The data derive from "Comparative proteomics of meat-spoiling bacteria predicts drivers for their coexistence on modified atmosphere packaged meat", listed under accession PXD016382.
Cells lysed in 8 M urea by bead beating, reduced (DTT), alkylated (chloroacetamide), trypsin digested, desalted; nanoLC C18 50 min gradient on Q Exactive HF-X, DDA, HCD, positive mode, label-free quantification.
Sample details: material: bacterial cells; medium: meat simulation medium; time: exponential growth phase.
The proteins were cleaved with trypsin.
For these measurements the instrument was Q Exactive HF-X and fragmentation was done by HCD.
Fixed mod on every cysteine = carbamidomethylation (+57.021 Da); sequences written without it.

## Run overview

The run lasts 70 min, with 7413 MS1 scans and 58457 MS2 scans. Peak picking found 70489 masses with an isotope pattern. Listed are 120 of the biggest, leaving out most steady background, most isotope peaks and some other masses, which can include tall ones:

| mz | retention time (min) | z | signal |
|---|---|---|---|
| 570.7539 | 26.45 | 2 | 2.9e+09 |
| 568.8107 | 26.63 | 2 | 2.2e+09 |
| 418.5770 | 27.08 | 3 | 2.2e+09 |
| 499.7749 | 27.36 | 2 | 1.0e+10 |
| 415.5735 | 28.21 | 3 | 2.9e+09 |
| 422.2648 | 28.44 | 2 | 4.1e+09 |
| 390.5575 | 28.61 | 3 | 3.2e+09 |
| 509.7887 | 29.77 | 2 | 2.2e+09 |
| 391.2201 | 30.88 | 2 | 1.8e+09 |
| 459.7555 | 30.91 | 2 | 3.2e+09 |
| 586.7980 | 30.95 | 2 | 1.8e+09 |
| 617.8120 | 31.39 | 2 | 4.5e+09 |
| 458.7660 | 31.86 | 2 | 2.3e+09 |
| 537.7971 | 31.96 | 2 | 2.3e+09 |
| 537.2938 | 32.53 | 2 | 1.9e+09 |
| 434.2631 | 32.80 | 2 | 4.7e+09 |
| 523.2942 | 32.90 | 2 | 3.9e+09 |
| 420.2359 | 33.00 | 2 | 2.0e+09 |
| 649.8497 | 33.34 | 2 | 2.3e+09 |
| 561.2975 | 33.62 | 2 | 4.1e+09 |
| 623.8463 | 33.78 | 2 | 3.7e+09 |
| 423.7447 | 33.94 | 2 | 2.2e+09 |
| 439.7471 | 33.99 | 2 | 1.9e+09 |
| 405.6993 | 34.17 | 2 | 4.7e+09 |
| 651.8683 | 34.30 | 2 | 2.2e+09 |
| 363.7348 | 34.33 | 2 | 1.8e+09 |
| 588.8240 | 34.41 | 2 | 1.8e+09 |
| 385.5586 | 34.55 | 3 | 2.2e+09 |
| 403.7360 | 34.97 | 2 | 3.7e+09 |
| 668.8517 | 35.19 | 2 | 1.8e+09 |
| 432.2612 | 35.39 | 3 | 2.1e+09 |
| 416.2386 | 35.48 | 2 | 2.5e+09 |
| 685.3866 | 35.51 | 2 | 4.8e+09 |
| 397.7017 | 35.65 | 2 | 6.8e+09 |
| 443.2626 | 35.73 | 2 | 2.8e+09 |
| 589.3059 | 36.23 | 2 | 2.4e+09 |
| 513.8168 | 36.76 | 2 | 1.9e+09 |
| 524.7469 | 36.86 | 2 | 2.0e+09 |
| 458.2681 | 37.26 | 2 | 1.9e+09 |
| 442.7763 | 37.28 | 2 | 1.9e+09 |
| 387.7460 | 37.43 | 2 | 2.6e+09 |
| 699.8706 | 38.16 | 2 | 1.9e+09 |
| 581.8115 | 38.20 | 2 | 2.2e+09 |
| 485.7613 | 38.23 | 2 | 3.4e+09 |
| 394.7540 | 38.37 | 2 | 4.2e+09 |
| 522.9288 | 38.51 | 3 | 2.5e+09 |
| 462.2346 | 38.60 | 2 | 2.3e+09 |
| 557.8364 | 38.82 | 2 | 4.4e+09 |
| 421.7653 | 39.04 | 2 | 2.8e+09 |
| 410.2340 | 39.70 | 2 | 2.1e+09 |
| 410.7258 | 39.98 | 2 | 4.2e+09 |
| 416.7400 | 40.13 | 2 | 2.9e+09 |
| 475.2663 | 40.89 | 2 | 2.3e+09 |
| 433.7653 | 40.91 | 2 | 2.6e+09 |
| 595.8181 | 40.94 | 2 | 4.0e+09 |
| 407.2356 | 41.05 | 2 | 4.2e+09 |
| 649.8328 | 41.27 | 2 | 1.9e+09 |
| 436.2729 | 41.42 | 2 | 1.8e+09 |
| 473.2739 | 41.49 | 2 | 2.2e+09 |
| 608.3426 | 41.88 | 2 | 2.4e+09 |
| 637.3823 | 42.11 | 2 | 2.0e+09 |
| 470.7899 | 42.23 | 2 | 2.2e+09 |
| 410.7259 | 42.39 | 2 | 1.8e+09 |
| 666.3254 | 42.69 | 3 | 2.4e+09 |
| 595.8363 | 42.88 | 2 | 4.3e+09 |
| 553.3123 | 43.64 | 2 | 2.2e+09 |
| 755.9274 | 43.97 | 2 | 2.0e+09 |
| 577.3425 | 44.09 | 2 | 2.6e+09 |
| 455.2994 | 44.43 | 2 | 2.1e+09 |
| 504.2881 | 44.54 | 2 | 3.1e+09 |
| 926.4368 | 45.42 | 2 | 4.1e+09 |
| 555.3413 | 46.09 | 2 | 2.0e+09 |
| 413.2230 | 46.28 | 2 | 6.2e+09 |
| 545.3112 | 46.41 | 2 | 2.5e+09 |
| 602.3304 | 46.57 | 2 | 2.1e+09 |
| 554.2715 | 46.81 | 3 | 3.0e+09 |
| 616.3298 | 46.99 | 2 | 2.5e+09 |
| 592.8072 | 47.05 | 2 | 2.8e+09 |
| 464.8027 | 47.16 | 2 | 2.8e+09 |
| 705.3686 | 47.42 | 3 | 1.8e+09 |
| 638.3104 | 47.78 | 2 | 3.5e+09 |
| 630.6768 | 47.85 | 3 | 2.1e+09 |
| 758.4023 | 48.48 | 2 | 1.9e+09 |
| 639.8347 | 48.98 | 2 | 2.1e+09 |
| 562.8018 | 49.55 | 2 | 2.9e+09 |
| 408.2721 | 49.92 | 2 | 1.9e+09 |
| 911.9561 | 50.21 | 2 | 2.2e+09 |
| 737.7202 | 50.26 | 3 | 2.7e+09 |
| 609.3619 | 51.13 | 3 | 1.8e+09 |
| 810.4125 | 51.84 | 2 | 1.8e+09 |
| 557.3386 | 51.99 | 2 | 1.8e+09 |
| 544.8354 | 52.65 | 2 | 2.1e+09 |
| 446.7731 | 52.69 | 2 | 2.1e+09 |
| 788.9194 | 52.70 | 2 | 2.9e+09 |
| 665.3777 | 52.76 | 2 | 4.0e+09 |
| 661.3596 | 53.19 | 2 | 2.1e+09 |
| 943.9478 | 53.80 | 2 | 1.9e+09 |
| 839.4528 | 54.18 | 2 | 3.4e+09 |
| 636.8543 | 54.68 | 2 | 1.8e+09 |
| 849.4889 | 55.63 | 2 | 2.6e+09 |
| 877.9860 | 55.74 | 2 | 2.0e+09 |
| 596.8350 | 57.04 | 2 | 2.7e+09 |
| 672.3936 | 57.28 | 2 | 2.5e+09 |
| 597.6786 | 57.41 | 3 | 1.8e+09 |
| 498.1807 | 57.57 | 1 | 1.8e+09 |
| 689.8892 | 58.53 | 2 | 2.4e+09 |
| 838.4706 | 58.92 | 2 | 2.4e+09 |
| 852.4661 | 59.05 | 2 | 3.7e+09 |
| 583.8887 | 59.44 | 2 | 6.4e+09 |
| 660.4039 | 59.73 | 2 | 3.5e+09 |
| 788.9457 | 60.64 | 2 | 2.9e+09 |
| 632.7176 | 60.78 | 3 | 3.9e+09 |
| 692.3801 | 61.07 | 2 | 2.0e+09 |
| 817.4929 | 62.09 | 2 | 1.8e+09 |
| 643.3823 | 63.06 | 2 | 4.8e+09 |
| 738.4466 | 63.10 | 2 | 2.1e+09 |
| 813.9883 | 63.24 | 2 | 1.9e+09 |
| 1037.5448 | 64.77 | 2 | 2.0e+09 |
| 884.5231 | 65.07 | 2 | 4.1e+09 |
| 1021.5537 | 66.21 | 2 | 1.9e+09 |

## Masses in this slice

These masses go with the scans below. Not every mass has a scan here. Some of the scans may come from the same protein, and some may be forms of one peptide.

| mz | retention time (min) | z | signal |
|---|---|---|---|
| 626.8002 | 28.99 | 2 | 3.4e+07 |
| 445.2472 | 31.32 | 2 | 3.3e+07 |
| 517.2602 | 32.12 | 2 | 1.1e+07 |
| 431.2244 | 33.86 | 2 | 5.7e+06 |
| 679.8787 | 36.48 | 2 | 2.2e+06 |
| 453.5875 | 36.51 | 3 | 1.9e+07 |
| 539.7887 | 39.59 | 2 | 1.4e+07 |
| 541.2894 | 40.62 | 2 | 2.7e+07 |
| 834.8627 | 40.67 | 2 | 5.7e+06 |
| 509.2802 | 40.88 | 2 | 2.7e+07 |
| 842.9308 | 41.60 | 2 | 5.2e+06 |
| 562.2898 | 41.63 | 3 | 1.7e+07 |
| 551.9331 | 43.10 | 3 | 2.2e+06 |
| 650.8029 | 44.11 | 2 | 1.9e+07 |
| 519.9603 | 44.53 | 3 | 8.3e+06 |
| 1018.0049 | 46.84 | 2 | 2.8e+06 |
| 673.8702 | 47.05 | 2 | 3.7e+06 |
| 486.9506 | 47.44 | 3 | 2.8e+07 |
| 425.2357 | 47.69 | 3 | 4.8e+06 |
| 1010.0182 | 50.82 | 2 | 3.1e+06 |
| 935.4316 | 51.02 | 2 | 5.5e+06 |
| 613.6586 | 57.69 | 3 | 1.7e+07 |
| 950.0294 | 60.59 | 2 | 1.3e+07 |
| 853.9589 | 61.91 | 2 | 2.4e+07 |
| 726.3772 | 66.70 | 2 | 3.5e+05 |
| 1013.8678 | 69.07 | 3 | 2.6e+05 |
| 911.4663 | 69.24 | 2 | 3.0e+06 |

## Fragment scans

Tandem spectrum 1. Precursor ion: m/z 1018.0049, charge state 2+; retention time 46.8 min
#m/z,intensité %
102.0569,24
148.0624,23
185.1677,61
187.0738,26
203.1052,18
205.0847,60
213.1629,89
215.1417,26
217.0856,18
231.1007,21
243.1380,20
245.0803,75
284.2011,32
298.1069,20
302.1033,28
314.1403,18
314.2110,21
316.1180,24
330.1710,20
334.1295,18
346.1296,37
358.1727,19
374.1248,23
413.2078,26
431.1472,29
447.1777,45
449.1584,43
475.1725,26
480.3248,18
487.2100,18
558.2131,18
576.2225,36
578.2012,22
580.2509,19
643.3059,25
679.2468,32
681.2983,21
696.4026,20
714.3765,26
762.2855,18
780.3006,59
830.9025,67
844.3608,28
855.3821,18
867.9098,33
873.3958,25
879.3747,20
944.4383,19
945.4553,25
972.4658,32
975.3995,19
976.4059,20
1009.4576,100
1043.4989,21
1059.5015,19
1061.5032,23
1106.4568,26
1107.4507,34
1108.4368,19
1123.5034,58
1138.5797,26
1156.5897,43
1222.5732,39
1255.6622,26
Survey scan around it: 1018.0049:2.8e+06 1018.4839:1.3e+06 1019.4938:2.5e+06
Peaks accounted for:
y9 855.3821
y11 +PG 1009.4576
y12 +N 1123.5034
y13 +V 1222.5732
b2 +IV 213.1629
b3 +T 314.2110
b7 714.3765
y11-64 945.4553
y12-64 1059.5015
a2 185.1677
int(TLD) 330.1710
Peptide: IVTLDGDVVNPGGSM(ox)TGGAMK
Reliability: 0.65
Could also be: IVTLDGDVVNPGGSMTGGAM(ox)K [0.25]
The doubt is over which residue is modified.

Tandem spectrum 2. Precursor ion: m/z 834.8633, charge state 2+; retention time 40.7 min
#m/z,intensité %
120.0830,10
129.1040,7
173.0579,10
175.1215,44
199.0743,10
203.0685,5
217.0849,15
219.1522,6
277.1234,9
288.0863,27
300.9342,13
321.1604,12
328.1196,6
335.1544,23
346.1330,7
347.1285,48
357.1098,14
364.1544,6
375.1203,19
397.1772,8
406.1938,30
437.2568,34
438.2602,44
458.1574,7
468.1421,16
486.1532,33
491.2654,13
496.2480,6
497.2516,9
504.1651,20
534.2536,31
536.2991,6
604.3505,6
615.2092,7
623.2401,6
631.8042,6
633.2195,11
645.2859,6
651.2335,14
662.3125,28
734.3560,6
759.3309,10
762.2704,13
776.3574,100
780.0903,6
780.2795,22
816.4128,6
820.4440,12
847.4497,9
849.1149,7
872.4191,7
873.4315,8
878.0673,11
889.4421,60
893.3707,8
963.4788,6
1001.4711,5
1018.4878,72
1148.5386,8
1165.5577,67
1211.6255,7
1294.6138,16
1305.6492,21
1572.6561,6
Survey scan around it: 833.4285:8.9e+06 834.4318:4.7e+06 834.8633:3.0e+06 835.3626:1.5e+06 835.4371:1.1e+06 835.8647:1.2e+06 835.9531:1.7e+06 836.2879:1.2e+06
Peaks accounted for:
y1 +R 175.1215
y2 +C 335.1544
y3 +A 406.1938
y4 +Q 534.2536
y5 +Q 662.3125
y6 +N 776.3574
y7 +I 889.4421
y8 +E 1018.4878
y9 +F 1165.5577
y10 +E 1294.6138
b2 +N(deam)G 173.0579
b3 +D 288.0863
b4 +S 375.1203
b5 +E 504.1651
b6 +F 651.2335
b7 +E 780.2795
b8 +I 893.3707
y5-17 645.2859
y6-17 759.3309
y7-17 872.4191
y9-17 1148.5386
b4-18 357.1098
b5-18 486.1532
b6-18 633.2195
b7-18 762.2704
a6 623.2401
int(SE-18) 199.0743
int(DS) 203.0685
int(SE) 217.0849
int(EF) 277.1234
int(SEF) 364.1544
imm(F) 120.0830
Peptide: N(deam)GDSEFEINQQACR
Reliability: 0.99

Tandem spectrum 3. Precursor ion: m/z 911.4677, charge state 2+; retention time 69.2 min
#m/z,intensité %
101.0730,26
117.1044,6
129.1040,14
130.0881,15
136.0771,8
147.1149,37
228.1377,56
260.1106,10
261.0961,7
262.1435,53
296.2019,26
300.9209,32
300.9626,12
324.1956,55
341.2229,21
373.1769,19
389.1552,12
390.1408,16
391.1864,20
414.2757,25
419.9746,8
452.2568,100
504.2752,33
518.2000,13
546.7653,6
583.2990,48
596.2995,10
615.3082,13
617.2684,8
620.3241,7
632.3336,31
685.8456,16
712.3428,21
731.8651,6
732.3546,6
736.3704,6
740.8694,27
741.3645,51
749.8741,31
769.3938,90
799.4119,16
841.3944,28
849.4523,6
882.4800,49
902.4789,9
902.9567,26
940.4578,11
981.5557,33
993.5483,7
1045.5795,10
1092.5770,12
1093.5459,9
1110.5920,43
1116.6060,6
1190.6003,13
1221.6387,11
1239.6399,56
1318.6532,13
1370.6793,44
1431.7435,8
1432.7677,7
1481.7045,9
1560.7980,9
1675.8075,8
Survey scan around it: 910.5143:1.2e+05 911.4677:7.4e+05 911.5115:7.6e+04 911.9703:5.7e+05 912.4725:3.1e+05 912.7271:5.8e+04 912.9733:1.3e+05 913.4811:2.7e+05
Peaks accounted for:
y1 +K 147.1149
y2 +D 262.1435
y3 +E 391.1864
y4 +L 504.2752
y5 +Q 632.3336
y6 +H 769.3938
y7 +I 882.4800
y8 +V 981.5557
y9 +E 1110.5920
y10 +E 1239.6399
y10^2 620.3241
y11 +M 1370.6793
y11^2 685.8456
y12^2 +Q 749.8741
y13^2 +V 799.4119
b3 +(pyro)-QLV 324.1956
b4 +Q 452.2568
b5 +M 583.2990
b6 +E 712.3428
b7 +E 841.3944
b8 +V 940.4578
b10 +IH 1190.6003
b11 +Q 1318.6532
b12 +L 1431.7435
b13 +E 1560.7980
b14 +D 1675.8075
y1-18 129.1040
y1-17 130.0881
y3-18 373.1769
y5-17 615.3082
y9-18 1092.5770
y10-18 1221.6387
y12-17 1481.7045
y12-18^2 740.8694
y12-17^2 741.3645
a3 296.2019
prec-17^2 902.9567
int(VQ) 228.1377
int(QM) 260.1106
int(ME) 261.0961
int(LVQ) 341.2229
int(QME) 389.1552
int(MEE) 390.1408
int(QMEE) 518.2000
imm(Q) 101.0730
Peptide: (pyro)-QLVQMEEVIHQLEDK
Reliability: 0.99

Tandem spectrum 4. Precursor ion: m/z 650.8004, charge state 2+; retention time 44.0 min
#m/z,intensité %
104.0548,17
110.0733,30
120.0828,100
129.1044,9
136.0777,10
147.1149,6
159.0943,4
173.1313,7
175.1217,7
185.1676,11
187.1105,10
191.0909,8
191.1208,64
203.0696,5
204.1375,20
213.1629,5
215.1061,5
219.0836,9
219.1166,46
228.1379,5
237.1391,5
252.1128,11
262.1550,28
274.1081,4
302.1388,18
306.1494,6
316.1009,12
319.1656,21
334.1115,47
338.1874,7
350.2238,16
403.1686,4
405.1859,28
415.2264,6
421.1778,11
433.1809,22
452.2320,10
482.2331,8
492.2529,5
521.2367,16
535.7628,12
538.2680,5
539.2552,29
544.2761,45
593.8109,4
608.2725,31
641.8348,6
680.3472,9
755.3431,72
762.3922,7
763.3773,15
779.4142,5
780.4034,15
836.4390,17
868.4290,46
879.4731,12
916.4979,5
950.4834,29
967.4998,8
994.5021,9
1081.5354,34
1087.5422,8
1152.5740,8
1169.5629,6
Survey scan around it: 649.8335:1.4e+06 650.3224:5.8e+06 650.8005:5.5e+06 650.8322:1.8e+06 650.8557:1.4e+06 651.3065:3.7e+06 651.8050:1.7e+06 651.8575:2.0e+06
Peaks accounted for:
y1 +R 175.1217
y2 +S 262.1550
y5 +GSD 521.2367
y6 +S 608.2725
y7 +F 755.3431
y8 +I 868.4290
y9 +V 967.4998
y11 +SD 1169.5629
b2 +MS 219.0836
b3 +D 334.1115
b4 +V 433.1809
b3-18 316.1009
a4 405.1859
int(SDV) 302.1388
int(SDVI) 415.2264
imm(M) 104.0548
imm(F) 120.0828
Peptide: MSDVIFSGSDSR
Reliability: 0.90
Likely interfering peptide: FASDVQLGYNGK, charge 2, m/z 649.83; its peaks: y1 147.1149, y2 204.1375, b2 219.1166, b3 306.1494, b4 421.1778, y5 538.2680, y7 779.4142

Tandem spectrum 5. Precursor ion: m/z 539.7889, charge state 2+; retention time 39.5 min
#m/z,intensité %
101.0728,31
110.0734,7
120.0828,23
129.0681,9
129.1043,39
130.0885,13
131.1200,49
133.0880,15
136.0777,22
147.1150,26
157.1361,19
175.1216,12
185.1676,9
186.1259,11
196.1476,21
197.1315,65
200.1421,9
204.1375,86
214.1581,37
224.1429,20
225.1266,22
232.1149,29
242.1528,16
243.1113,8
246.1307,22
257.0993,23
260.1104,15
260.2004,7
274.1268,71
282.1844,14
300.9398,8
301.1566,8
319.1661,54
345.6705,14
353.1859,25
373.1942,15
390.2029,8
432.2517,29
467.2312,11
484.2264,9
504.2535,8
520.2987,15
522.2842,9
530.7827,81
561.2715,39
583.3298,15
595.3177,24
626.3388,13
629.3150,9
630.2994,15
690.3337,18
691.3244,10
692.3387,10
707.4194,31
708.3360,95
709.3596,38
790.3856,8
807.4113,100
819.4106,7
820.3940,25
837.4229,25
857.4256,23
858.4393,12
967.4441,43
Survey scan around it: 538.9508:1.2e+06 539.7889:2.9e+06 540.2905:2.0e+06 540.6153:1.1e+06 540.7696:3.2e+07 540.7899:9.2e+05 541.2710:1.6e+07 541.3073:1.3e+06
Peaks accounted for:
y1 +K 147.1150
y2 +G 204.1375
y3 +D 319.1661
y4 +L 432.2517
y5 +Y 595.3177
y6 +N 709.3596
y7 +Q 837.4229
b2 +QL 242.1528
y1-18 129.1043
y1-17 130.0885
y2-18 186.1259
y3-18 301.1566
y6-17 692.3387
y7-18 819.4106
y7-17 820.3940
b2-18 224.1429
b2-17 225.1266
b3-17 353.1859
b4-17 467.2312
b5-18 629.3150
b5-17 630.2994
b7-18 857.4256
a1 101.0728
a2 214.1581
prec-18^2 530.7827
int(QN) 243.1113
imm(Y) 136.0777
Peptide: QLQNYLDGK
Reliability: 0.99

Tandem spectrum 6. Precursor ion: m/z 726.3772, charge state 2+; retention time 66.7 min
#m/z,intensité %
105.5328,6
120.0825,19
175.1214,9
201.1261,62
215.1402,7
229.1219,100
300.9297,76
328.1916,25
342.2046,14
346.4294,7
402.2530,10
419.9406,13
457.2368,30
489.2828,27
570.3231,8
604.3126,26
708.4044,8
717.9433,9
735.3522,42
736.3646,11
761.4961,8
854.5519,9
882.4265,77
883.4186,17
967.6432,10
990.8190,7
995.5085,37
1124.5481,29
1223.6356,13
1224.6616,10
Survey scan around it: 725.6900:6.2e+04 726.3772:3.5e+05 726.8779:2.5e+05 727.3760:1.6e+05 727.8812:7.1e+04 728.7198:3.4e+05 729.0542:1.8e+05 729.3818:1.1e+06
Peaks accounted for:
y1 +R 175.1214
y4 +GLG 402.2530
y5 +S 489.2828
y6 +D 604.3126
y7 +M 735.3522
y8 +F 882.4265
y9 +L 995.5085
y10 +E 1124.5481
y11 +V 1223.6356
b2 +DI 229.1219
b3 +V 328.1916
b4 +E 457.2368
b5 +L 570.3231
a2 201.1261
int(IVE) 342.2046
imm(F) 120.0825
Peptide: DIVELFMDSGLGR
Reliability: 0.99

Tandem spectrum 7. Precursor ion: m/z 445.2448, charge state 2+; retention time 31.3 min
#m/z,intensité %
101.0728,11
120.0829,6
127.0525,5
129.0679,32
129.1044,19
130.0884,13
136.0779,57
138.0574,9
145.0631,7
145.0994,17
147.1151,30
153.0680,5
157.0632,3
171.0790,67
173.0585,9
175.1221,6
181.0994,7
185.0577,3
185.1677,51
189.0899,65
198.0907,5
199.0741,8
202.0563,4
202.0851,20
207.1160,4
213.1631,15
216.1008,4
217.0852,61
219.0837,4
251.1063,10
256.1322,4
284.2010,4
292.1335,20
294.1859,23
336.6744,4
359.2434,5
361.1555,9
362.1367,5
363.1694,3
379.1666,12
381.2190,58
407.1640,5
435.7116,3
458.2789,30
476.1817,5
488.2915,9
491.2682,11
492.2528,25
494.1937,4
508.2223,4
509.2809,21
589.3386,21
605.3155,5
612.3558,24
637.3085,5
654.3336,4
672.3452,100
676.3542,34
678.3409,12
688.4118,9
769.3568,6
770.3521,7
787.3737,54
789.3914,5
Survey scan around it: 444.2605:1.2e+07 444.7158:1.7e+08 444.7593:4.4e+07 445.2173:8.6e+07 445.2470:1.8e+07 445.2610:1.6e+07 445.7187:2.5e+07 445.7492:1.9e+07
Peaks accounted for:
y1 +R 175.1221
y3 +AI 359.2434
y4 +E 488.2915
y5 +T 589.3386
y6 +V 688.4118
b2 +SN 202.0851
b2-17 185.0577
Peptide: SNVTEAIR
Reliability: 0.90

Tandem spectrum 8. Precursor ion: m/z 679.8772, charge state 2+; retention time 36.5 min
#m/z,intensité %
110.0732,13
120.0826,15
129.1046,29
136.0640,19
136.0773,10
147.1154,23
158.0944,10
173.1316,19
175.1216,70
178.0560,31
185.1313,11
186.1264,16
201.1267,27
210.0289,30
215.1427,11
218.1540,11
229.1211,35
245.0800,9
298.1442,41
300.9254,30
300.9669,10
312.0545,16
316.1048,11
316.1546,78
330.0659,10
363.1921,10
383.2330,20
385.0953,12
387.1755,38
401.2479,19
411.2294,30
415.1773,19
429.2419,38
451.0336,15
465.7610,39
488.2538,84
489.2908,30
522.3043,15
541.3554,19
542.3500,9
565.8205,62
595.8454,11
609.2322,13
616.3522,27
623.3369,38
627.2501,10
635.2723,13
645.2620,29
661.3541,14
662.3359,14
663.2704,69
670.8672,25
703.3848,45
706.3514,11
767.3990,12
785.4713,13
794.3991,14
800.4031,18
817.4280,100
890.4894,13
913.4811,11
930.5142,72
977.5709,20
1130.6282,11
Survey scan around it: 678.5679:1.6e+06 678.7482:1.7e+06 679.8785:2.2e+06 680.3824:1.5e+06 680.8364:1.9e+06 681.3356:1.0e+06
Peaks accounted for:
y1 +R 175.1216
y4 +PTD 488.2538
y5 +K 616.3522
y6 +S 703.3848
y7 +N 817.4280
y8 +L 930.5142
y8^2 465.7610
y9^2 +I 522.3043
y10 +S 1130.6282
y10^2 565.8205
y11^2 +D 623.3369
b2 +ID 229.1211
b3 +S 316.1546
b4 +I 429.2419
y1-17 158.0944
y7-17 800.4031
y8-17 913.4811
b3-18 298.1442
b4-18 411.2294
a2 201.1267
a4 401.2479
prec-18^2 670.8672
Peptide: IDSILNSKPTDR
Reliability: 0.99

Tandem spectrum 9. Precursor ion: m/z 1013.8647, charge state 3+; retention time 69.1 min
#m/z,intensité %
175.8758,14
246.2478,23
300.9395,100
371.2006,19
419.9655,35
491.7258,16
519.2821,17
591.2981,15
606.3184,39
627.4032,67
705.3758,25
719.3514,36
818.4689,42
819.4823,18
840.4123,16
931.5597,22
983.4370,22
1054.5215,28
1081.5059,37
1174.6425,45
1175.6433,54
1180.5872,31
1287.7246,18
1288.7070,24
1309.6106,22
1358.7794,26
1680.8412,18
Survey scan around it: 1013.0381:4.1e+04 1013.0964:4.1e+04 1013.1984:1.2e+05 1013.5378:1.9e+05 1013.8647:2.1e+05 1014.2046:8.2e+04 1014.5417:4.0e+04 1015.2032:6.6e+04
Peaks accounted for:
y5 519.2821
y6 +S 606.3184
y7 +V 705.3758
y8 +I 818.4689
y9 +I 931.5597
y11 +NE 1174.6425
y12 +I 1287.7246
y13 +A 1358.7794
b10^2 491.7258
b11 +V 1081.5059
b12 +V 1180.5872
b13 +E 1309.6106
b14^2 +Q 719.3514
b16^2 +LE 840.4123
y11+i 1175.6433
Peptide: ALHGQASDSDVVEQLEAINEIIVSATAEK at M+2
Reliability: 0.90

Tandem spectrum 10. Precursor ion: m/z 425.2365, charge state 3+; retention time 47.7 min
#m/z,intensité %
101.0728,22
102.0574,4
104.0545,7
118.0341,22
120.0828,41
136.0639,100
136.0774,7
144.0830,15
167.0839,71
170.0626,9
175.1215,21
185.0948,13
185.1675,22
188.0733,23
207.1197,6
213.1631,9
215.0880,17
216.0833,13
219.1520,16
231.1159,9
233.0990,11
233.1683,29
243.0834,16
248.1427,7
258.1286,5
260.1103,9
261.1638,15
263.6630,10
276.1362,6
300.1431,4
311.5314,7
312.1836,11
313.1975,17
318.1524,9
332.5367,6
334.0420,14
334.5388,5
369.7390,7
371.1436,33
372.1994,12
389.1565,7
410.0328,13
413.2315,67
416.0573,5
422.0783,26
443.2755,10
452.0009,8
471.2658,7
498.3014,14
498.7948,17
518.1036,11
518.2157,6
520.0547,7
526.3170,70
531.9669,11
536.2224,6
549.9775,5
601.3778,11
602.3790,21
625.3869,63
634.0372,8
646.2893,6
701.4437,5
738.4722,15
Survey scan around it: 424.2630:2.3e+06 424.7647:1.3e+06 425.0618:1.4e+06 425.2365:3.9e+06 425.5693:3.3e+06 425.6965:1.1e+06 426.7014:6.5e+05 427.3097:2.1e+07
Peaks accounted for:
y1 +R 175.1215
y2 +H 312.1836
y3 +T 413.2315
y3^2 207.1197
y4 +I 526.3170
y4^2 263.6630
y5 +V 625.3869
y5^2 313.1975
y6 +I 738.4722
y6^2 369.7390
y7^2 +F 443.2755
b3 +EMQ 389.1565
b4 +F 536.2224
y8-18^2 498.3014
y8-17^2 498.7948
b2-18 243.0834
b3-18 371.1436
b4-18 518.2157
a1 102.0574
a2 233.0990
int(IV-28) 185.1675
int(IV) 213.1631
int(FI-28) 233.1683
int(QF-28) 248.1427
int(MQ) 260.1103
int(FI) 261.1638
int(QF) 276.1362
imm(Q) 101.0728
imm(M) 104.0545
imm(F) 120.0828
Peptide: EMQFIVITHR
Reliability: 0.99

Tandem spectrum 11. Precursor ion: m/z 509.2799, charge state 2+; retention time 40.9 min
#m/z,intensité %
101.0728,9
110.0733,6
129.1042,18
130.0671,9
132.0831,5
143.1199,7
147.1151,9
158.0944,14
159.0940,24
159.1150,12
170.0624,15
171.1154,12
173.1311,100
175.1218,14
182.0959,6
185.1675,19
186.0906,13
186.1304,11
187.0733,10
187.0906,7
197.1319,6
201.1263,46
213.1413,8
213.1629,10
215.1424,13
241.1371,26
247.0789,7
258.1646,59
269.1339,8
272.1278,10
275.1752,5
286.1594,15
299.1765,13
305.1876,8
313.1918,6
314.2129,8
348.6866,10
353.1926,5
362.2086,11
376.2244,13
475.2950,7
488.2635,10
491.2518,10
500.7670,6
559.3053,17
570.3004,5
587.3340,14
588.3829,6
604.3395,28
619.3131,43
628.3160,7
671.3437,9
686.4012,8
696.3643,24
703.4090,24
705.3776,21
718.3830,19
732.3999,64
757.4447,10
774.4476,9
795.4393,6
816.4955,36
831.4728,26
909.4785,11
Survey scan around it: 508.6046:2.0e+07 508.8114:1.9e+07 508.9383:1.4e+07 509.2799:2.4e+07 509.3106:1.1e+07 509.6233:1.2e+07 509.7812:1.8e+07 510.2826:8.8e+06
Peaks accounted for:
y1 +K 147.1151
y3 +SA 305.1876
y6 +GEQ 619.3131
y7 +L 732.3999
y8 +V 831.4728
b2 +WV 286.1594
y1-18 129.1042
y2-17 201.1263
a2 258.1646
prec-17^2 500.7670
imm(Q) 101.0728
imm(W) 159.0940
Peptide: WVLGEQSAK
Reliability: 0.99
Likely interfering peptide: ELGEIISQK, charge 2, m/z 508.79; its peaks: y2 275.1752, y3 362.2086, y4 475.2950, y5 588.3829, y7 774.4476

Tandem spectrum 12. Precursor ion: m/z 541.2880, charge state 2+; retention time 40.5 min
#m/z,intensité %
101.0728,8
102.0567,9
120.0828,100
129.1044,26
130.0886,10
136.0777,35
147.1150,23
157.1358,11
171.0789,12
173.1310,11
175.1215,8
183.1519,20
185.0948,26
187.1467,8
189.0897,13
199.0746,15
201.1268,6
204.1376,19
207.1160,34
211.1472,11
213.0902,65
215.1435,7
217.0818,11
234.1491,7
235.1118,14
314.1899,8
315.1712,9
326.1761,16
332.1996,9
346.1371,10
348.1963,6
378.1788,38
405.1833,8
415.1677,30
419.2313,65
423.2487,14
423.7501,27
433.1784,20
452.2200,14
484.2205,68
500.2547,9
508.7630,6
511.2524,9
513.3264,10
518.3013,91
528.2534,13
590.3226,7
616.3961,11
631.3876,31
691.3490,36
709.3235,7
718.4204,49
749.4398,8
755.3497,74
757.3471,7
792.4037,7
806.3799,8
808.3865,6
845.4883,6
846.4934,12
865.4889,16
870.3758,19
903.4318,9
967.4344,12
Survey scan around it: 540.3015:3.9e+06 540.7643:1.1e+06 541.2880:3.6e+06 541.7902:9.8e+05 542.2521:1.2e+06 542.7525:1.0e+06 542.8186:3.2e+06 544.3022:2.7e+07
Peaks accounted for:
y1 +K 147.1150
y2 +G 204.1376
y3 +Q 332.1996
y4 +S 419.2313
y5 +V 518.3013
y6 +I 631.3876
y7 +S 718.4204
y8 +F 865.4889
y1-18 129.1044
y1-17 130.0886
y3-18 314.1899
y3-17 315.1712
b2-18 199.0746
b4-18 433.1784
a1 102.0567
a2 189.0897
int(FSI) 348.1963
imm(Q) 101.0728
imm(F) 120.0828
Peptide: ESFSIVSQGK
Reliability: 0.99

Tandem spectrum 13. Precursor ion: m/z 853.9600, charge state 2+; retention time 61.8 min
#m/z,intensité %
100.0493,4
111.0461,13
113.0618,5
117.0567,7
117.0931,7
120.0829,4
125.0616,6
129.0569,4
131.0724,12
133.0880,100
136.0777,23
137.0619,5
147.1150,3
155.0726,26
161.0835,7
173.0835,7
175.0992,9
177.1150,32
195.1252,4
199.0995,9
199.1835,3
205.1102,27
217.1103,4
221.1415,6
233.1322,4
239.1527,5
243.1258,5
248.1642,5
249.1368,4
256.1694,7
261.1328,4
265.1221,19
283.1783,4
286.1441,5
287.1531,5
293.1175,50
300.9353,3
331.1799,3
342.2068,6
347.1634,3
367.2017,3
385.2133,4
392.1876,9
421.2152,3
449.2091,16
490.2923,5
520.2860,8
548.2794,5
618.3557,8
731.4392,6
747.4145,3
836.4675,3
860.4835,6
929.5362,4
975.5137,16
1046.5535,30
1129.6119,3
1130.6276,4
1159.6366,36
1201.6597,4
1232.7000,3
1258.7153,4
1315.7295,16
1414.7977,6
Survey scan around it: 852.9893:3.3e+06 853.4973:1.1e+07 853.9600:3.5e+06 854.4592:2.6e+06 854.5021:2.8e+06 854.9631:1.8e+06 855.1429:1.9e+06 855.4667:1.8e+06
Peaks accounted for:
y1 +K 147.1150
y2 +T 248.1642
y4 +EL 490.2923
y5 +Q 618.3557
y6 +I 731.4392
y7 +E 860.4835
y8 +D 975.5137
y9 +A 1046.5535
y10 +L 1159.6366
y11 +V 1258.7153
y12 +G 1315.7295
y13 +V 1414.7977
b2 +YE 293.1175
b3 +V 392.1876
b4 +G 449.2091
b5 +V 548.2794
a2 265.1221
a4 421.2152
a5 520.2860
int(VGV) 256.1694
int(EVG) 286.1441
int(EVGV) 385.2133
imm(Y) 136.0777
Peptide: YEVGVLADEIQELTK
Reliability: 0.99

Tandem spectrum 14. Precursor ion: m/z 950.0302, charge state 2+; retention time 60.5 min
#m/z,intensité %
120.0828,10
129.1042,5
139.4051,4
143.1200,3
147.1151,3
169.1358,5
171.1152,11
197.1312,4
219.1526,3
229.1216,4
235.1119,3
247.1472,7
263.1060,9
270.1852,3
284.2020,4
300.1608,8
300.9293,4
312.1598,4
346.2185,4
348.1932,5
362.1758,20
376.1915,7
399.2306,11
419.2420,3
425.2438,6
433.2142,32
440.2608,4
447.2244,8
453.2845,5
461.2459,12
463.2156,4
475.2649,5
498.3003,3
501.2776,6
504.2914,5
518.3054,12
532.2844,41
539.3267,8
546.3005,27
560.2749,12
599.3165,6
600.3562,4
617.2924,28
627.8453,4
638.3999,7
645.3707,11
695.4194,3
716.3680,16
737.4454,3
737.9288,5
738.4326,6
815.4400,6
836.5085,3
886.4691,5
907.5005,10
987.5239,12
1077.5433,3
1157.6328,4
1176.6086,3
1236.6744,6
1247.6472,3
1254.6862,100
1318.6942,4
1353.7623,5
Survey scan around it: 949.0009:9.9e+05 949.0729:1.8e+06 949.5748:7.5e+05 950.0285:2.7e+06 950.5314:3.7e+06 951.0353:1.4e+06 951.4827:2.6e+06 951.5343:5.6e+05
Peaks accounted for:
y1 +K 147.1151
y4 +GSG 348.1932
y6 +PN(deam) 560.2749
y7 +G 617.2924
y8 +V 716.3680
y9 +V 815.4400
y10 +A 886.4691
y11 +T 987.5239
y13 +GI 1157.6328
y14 +P 1254.6862
y14^2 627.8453
y15 +V 1353.7623
b2 +VA 171.1152
b3 +I 284.2020
b4 +D 399.2306
b5 +F 546.3005
b6 +V 645.3707
y1-18 129.1042
y14-18 1236.6744
a2 143.1200
a5 518.3054
int(VP-28) 169.1358
int(VP) 197.1312
int(FV-28) 219.1526
int(ID) 229.1216
int(DF-28) 235.1119
int(FV) 247.1472
int(DF) 263.1060
int(AVV) 270.1852
int(AID) 300.1608
int(DFV) 362.1758
int(IDF) 376.1915
int(IDFV) 475.2649
int(PGITAV) 539.3267
imm(F) 120.0828
Peptide: VAIDFVPGITAVVGPN(deam)GSGK
Reliability: 0.98

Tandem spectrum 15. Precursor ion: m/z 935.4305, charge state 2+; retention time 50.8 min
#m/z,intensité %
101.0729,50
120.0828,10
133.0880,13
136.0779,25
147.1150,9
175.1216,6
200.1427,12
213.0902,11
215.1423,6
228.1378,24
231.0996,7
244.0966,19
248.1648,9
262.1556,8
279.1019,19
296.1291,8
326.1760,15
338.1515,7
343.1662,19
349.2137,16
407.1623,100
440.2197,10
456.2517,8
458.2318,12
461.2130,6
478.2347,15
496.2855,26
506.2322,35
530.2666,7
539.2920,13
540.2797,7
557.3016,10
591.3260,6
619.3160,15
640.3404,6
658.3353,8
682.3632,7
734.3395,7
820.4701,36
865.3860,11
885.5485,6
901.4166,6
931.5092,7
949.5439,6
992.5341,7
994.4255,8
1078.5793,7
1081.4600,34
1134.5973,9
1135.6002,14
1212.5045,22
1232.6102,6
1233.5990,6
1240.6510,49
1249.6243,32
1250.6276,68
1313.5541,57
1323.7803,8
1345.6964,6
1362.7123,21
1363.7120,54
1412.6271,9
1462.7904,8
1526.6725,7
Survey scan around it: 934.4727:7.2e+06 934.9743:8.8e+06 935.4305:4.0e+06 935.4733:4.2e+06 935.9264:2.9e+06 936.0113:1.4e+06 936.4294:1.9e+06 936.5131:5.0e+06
Peaks accounted for:
y1 +R 175.1216
y2 +S 262.1556
y5 +EEV 619.3160
y6 +D 734.3395
y7 +M 865.3860
y8 +E 994.4255
y9 +S 1081.4600
y10 +M 1212.5045
y11 +T 1313.5541
y12 +V 1412.6271
y13 +N 1526.6725
b2 +ET 231.0996
b4 +LN 458.2318
b5 +V 557.3016
b2-18 213.0902
b3-18 326.1760
b4-18 440.2197
b5-18 539.2920
b5-17 540.2797
b6-18 640.3404
Peptide: ETLNVTMSEMDEEVSR
Reliability: 0.99
Likely interfering peptide: YDQVLNGEQPNIFTTK, charge 2, m/z 933.98; its peaks: y1 147.1150, y2 248.1648, b2 279.1019, y3 349.2137, b3 407.1623, y4 496.2855, b4 506.2322, y7 820.4701, y10 1134.5973

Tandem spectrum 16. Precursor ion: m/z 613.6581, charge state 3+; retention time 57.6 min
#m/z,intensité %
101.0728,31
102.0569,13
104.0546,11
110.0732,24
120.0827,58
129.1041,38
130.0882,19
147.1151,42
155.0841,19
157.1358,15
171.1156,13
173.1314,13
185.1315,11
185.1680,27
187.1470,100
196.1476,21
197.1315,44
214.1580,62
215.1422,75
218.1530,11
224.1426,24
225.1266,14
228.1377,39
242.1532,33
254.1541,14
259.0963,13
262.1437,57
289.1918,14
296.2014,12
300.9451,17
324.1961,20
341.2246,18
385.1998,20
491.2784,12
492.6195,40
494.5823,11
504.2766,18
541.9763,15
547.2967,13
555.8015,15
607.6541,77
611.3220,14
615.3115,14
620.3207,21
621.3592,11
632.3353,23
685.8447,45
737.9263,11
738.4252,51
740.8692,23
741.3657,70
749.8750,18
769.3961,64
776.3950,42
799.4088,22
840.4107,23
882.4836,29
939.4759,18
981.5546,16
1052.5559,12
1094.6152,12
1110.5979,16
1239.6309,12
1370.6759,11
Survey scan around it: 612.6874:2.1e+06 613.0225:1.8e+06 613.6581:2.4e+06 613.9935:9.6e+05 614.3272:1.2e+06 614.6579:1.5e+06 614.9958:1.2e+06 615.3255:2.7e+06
Against scan 3, the neutral mass is about 17.03 Da heavier. Shared peaks include scan 3's y8, y9, y10, y10^2, y11, y11^2, y12^2 and y13^2. Moved by the same mass: scan 3's b3 to 341.2246.
Peaks accounted for:
y1 +K 147.1151
y2 +D 262.1437
y4 +LE 504.2766
y5 +Q 632.3353
y6 +H 769.3961
y6^2 385.1998
y7 +I 882.4836
y8 +V 981.5546
y8^2 491.2784
y9 +E 1110.5979
y9^2 555.8015
y10 +E 1239.6309
y10^2 620.3207
y11 +M 1370.6759
y11^2 685.8447
y12^2 +Q 749.8750
y13^2 +V 799.4088
b2 +QL 242.1532
b3 +V 341.2246
y1-18 129.1041
y1-17 130.0882
y5-17 615.3115
y10-18^2 611.3220
y12-18^2 740.8692
y12-17^2 741.3657
b2-18 224.1426
b2-17 225.1266
b3-17 324.1961
b7-18 840.4107
b8-18 939.4759
b9-18 1052.5559
a1 101.0728
a2 214.1580
prec-18^3 607.6541
int(VQ) 228.1377
int(EE) 259.0963
imm(E) 102.0569
imm(M) 104.0546
imm(H) 110.0732
Peptide: QLVQMEEVIHQLEDK
Reliability: 0.99

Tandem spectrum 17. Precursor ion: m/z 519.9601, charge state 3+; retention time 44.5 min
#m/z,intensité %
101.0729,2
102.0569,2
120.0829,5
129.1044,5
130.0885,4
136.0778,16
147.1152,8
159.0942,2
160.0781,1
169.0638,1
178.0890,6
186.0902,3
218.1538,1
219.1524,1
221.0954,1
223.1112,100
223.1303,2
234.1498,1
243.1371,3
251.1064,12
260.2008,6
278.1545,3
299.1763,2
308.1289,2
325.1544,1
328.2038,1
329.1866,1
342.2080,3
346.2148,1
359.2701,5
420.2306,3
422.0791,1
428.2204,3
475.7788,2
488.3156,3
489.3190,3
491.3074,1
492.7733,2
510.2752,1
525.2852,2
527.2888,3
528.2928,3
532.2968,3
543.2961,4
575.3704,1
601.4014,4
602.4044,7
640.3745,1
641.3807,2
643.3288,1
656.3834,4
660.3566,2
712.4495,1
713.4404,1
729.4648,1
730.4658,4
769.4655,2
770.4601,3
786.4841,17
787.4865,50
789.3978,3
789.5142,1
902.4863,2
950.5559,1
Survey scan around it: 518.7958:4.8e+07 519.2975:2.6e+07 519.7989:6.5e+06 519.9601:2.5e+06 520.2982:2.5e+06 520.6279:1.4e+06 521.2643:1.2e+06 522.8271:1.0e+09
Peaks accounted for:
y1 +K 147.1152
y2 +A 218.1538
y3 +Q 346.2148
y4 +W 532.2968
y5 +Q 660.3566
y6 +E 789.3978
y7 +L 902.4863
b3 +KQA 328.2038
b5 +QS 543.2961
b6 +L 656.3834
b7 +L 769.4655
y1-18 129.1044
y1-17 130.0885
y3-17 329.1866
y5-17 643.3288
b2-18^2 120.0829
b5-18 525.2852
imm(Q) 101.0729
imm(E) 102.0569
imm(W) 159.0942
Peptide: KQAQSLLEQWQAK
Reliability: 0.90
Likely interfering peptide: SYGQLEVLK, charge 2, m/z 518.80; its peaks: b2 251.1064, y2 260.2008, b3 308.1289, y3 359.2701, y4 488.3156, y5 601.4014, y6 729.4648, y7 786.4841

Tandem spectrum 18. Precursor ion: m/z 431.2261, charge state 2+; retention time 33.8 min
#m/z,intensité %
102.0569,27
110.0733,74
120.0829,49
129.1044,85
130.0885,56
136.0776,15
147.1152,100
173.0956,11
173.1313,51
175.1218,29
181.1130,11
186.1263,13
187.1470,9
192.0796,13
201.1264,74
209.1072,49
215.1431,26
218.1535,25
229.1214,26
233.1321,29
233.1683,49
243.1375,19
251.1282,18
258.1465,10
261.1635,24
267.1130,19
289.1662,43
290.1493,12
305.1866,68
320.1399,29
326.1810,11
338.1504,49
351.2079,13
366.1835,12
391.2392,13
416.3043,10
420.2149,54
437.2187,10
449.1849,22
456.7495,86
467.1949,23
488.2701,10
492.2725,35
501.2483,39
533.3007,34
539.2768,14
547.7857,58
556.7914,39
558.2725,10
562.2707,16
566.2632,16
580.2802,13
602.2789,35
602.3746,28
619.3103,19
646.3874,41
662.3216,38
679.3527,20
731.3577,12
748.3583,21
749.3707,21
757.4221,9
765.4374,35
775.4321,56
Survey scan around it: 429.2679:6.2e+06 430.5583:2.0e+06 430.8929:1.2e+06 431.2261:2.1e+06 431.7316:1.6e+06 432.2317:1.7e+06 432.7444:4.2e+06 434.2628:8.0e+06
Peaks accounted for:
y1 +K 147.1152
y3 +GF 351.2079
y4 +H 488.2701
y5 +M 619.3103
y6 +E 748.3583
b2 +LE 243.1375
y1-18 129.1044
y1-17 130.0885
y5-17 602.2789
a2 215.1431
imm(E) 102.0569
imm(H) 110.0733
imm(F) 120.0829
Peptide: LEMHGFK
Reliability: 0.90

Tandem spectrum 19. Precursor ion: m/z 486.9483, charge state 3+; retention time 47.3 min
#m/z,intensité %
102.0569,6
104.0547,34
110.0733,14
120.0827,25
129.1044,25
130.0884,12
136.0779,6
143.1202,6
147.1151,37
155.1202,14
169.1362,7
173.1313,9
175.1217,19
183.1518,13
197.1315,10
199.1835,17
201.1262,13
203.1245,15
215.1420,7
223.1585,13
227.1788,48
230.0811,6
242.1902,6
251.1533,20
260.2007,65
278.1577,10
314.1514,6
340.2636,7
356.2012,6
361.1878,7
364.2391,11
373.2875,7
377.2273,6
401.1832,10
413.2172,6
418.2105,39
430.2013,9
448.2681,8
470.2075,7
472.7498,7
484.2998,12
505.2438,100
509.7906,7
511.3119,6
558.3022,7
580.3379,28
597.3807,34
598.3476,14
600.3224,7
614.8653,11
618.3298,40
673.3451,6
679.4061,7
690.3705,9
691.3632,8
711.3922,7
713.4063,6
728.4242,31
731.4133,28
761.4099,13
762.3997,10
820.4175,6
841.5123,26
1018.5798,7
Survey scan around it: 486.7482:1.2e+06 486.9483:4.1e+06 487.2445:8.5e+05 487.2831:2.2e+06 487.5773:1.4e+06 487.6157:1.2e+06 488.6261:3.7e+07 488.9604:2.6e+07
Peaks accounted for:
y1 +R 175.1217
y3 +GE 361.1878
y4 +G 418.2105
y5 +S 505.2438
y6 +L 618.3298
y7 +L 731.4133
b2 +KL 242.1902
b4 +QN 484.2998
b5 +L 597.3807
b6 +M 728.4242
b7 +L 841.5123
y4-17 401.1832
y7-18 713.4063
y11-18^2 600.3224
b6-17 711.3922
b6-17^2 356.2012
int(LS-28) 173.1313
int(LL-28) 199.1835
int(LS) 201.1262
int(LL) 227.1788
imm(E) 102.0569
imm(M) 104.0547
Peptide: KLQNLMLLSGGER
Reliability: 0.99

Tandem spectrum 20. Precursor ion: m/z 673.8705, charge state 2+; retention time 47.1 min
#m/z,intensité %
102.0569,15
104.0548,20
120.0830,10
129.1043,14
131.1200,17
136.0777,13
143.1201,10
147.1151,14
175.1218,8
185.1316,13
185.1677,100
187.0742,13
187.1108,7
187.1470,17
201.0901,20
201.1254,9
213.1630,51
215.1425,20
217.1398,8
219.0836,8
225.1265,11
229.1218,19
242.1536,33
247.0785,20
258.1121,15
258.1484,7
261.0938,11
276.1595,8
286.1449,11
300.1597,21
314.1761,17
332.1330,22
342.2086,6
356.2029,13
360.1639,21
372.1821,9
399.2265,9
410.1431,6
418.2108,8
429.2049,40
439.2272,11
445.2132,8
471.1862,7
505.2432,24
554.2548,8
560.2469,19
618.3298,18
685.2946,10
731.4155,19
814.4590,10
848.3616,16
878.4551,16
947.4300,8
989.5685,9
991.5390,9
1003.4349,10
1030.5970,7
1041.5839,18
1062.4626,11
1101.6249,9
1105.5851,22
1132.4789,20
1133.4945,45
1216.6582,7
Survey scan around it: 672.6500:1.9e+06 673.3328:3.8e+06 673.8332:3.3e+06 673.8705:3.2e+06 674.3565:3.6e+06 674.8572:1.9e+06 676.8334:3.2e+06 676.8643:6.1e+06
Against scan 19, the neutral mass is about 112.10 Da lighter. Recurring here: scan 19's y1, y4, y5, y6 and y7.
Peaks accounted for:
y1 +R 175.1218
y4 +GGE 418.2108
y5 +S 505.2432
y6 +L 618.3298
y7 +L 731.4155
y8 +M(ox) 878.4551
y9 +L 991.5390
y10 +N 1105.5851
b2 +LQ 242.1536
y8-64 814.4590
y10-64 1041.5839
b2-17 225.1265
imm(E) 102.0569
imm(M) 104.0548
Peptide: LQNLM(ox)LLSGGER
Reliability: 0.99

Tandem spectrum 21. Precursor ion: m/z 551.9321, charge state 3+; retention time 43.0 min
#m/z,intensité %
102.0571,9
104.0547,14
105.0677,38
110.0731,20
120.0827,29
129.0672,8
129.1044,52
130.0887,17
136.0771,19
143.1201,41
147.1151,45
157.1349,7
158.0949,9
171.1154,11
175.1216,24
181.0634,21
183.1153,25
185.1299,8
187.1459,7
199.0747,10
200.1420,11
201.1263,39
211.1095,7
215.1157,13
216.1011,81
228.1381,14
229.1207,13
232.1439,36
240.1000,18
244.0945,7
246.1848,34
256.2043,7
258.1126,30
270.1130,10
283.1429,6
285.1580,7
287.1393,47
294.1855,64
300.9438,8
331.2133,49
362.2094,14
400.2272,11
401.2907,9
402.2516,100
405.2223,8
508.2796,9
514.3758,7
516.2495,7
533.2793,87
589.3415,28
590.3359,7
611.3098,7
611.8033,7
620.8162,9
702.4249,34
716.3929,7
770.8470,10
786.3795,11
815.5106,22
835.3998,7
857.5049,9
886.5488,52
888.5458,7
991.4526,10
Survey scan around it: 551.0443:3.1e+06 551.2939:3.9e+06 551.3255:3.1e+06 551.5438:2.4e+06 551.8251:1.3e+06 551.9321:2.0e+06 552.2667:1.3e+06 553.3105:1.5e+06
Peaks accounted for:
y1 +K 147.1151
y2 +V 246.1848
y4 +FD 508.2796
y6 +YD 786.3795
y12^2 770.8470
b2 +IN 228.1381
y1-18 129.1044
y1-17 130.0887
b2-17 211.1095
a2 200.1420
imm(E) 102.0571
imm(M) 104.0547
imm(H) 110.0731
imm(F) 120.0827
imm(Y) 136.0771
Peptide: INENM(ox)HIYDFDVK
Reliability: 0.99

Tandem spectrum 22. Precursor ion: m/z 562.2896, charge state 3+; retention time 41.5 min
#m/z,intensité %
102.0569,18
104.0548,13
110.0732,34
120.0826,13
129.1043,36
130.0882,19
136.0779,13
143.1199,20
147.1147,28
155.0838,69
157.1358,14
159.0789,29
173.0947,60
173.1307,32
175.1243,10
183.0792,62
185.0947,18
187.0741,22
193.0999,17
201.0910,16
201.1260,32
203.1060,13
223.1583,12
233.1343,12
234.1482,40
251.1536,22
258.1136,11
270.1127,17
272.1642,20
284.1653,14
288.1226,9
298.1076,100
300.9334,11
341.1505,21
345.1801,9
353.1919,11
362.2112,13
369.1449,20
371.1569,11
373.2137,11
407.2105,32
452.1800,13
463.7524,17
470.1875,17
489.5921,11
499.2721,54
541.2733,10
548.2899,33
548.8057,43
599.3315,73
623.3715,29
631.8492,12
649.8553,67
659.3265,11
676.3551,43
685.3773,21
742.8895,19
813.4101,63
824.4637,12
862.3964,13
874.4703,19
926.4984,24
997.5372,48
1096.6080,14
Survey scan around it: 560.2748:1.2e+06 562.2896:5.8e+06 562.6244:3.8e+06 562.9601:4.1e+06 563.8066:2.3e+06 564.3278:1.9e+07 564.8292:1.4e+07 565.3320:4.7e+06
Peaks accounted for:
y1 +K 147.1147
y2 +S 234.1482
y3 +Q 362.2112
y4 +W 548.2899
y5 +Q 676.3551
y6 +H 813.4101
y6^2 407.2105
y7 +L 926.4984
y7^2 463.7524
y8 +A 997.5372
y8^2 499.2721
y9 +V 1096.6080
y9^2 548.8057
y10^2 +T 599.3315
y11^2 +T 649.8553
y12^2 +A 685.3773
y13^2 +D 742.8895
b2 +EA 201.0910
y1-18 129.1043
y1-17 130.0882
y3-17 345.1801
y5-17 659.3265
b2-18 183.0792
b3-18 298.1076
b4-18 369.1449
a1 102.0569
a2 173.0947
a3 288.1226
int(AD-28) 159.0789
int(TV-28) 173.1307
int(TT-18) 185.0947
int(AD) 187.0741
int(TV) 201.1260
int(TT) 203.1060
int(LH-28) 223.1583
int(LH) 251.1536
int(ADA) 258.1136
int(TVA) 272.1642
int(ATTV) 373.2137
imm(H) 110.0732
Peptide: EADATTVALHQWQSK
Reliability: 0.99

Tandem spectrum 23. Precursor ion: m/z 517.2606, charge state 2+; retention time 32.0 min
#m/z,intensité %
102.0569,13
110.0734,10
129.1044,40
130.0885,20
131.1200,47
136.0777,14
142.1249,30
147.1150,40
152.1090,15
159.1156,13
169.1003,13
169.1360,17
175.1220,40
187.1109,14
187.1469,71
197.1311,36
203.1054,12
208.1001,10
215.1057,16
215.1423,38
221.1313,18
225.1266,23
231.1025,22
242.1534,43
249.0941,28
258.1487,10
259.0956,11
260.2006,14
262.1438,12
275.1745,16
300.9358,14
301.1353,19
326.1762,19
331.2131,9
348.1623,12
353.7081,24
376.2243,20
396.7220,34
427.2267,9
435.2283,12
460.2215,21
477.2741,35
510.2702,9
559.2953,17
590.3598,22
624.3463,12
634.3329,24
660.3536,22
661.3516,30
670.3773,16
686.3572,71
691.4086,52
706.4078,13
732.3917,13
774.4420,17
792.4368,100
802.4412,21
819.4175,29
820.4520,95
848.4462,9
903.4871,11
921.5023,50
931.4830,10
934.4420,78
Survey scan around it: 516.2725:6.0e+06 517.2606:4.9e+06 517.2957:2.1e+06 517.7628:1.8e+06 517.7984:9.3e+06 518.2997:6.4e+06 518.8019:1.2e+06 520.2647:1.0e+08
Peaks accounted for:
y1 +K 147.1150
y2 +L 260.2006
y5 +CDV 634.3329
y7 +GQ 819.4175
y8 +N(deam) 934.4420
b2 +VN(deam) 215.1057
y1-18 129.1044
y1-17 130.0885
a2 187.1109
Peptide: VN(deam)GQCDVLK
Reliability: 0.85

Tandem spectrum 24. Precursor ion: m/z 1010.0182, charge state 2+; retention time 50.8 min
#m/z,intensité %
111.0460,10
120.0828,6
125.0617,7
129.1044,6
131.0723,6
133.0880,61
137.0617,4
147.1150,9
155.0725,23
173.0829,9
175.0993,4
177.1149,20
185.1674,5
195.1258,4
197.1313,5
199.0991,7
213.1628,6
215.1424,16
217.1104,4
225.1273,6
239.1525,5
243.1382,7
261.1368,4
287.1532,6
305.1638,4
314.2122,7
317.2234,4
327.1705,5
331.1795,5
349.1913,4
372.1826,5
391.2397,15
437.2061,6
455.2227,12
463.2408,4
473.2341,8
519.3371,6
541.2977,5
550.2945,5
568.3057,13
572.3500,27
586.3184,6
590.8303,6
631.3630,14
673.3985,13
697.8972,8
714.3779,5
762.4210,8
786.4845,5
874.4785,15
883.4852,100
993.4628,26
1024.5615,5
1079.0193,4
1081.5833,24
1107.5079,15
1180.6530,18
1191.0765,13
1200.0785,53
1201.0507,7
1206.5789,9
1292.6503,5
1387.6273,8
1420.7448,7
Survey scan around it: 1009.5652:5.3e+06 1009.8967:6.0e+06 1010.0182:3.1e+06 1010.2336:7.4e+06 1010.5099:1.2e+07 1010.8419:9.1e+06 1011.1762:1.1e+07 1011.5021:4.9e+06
Peaks accounted for:
y1 +K 147.1150
y3 +AM 349.1913
y5 +GG 463.2408
y11 993.4628
y12 +N 1107.5079
y13 +V 1206.5789
b2 +IV 213.1628
b3 +T 314.2122
b7 714.3779
y1-18 129.1044
a2 185.1674
Peptide: IVTLDGDVVNPGGSMTGGAMK
Reliability: 0.90

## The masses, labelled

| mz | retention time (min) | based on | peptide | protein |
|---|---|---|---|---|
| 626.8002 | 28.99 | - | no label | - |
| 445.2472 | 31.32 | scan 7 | SNVTEAIR | smc |
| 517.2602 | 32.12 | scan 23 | VN(deam)GQCDVLK | smc |
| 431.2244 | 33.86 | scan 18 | LEMHGFK | smc |
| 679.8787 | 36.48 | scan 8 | IDSILNSKPTDR | smc |
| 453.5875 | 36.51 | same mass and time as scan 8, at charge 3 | IDSILNSKPTDR | smc |
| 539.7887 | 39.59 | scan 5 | QLQNYLDGK | smc |
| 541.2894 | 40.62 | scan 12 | ESFSIVSQGK | smc |
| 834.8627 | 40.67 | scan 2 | N(deam)GDSEFEINQQACR | smc |
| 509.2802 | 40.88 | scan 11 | WVLGEQSAK | smc |
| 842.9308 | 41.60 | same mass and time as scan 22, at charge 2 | EADATTVALHQWQSK | smc |
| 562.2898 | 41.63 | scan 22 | EADATTVALHQWQSK | smc |
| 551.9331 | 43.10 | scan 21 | INENM(ox)HIYDFDVK | smc |
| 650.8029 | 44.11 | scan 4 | MSDVIFSGSDSR | smc |
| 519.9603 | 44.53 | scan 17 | KQAQSLLEQWQAK | smc |
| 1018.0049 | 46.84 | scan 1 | IVTLDGDVVNPGGSM(ox)TGGAMK (site uncertain) | smc |
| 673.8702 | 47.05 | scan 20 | LQNLM(ox)LLSGGER | smc |
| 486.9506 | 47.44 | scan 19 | KLQNLMLLSGGER | smc |
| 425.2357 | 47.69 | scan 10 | EMQFIVITHR | smc |
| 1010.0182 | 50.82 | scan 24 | IVTLDGDVVNPGGSMTGGAMK | smc |
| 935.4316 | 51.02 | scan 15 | ETLNVTMSEMDEEVSR | smc |
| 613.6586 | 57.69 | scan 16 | QLVQMEEVIHQLEDK | smc |
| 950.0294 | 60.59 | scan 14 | VAIDFVPGITAVVGPN(deam)GSGK | smc |
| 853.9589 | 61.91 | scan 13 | YEVGVLADEIQELTK | smc |
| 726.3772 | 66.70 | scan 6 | DIVELFMDSGLGR | smc |
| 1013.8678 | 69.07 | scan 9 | ALHGQASDSDVVEQLEAINEIIVSATAEK at M+2 | smc |
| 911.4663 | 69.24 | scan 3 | (pyro)-QLVQMEEVIHQLEDK | smc |

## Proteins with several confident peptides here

- Scans 1, 2, 3, 4, 5, 6, 7, 8, 9, 10, 11, 12, 13, 14, 15, 16, 17, 18, 19, 20, 21, 22, 23 and 24: 22 peptides of Chromosome partition protein Smc (smc, A0A1D2JXC4). These scans cover residues 6-12, 18-54, 61-72, 107-120, 123-157, 225-254, 260-272, 300-308, 311-339, 362-370, 646-666, 685-699, 745-757, 1016-1031, 1082-1094 and 1141-1150 of its 1187 residues.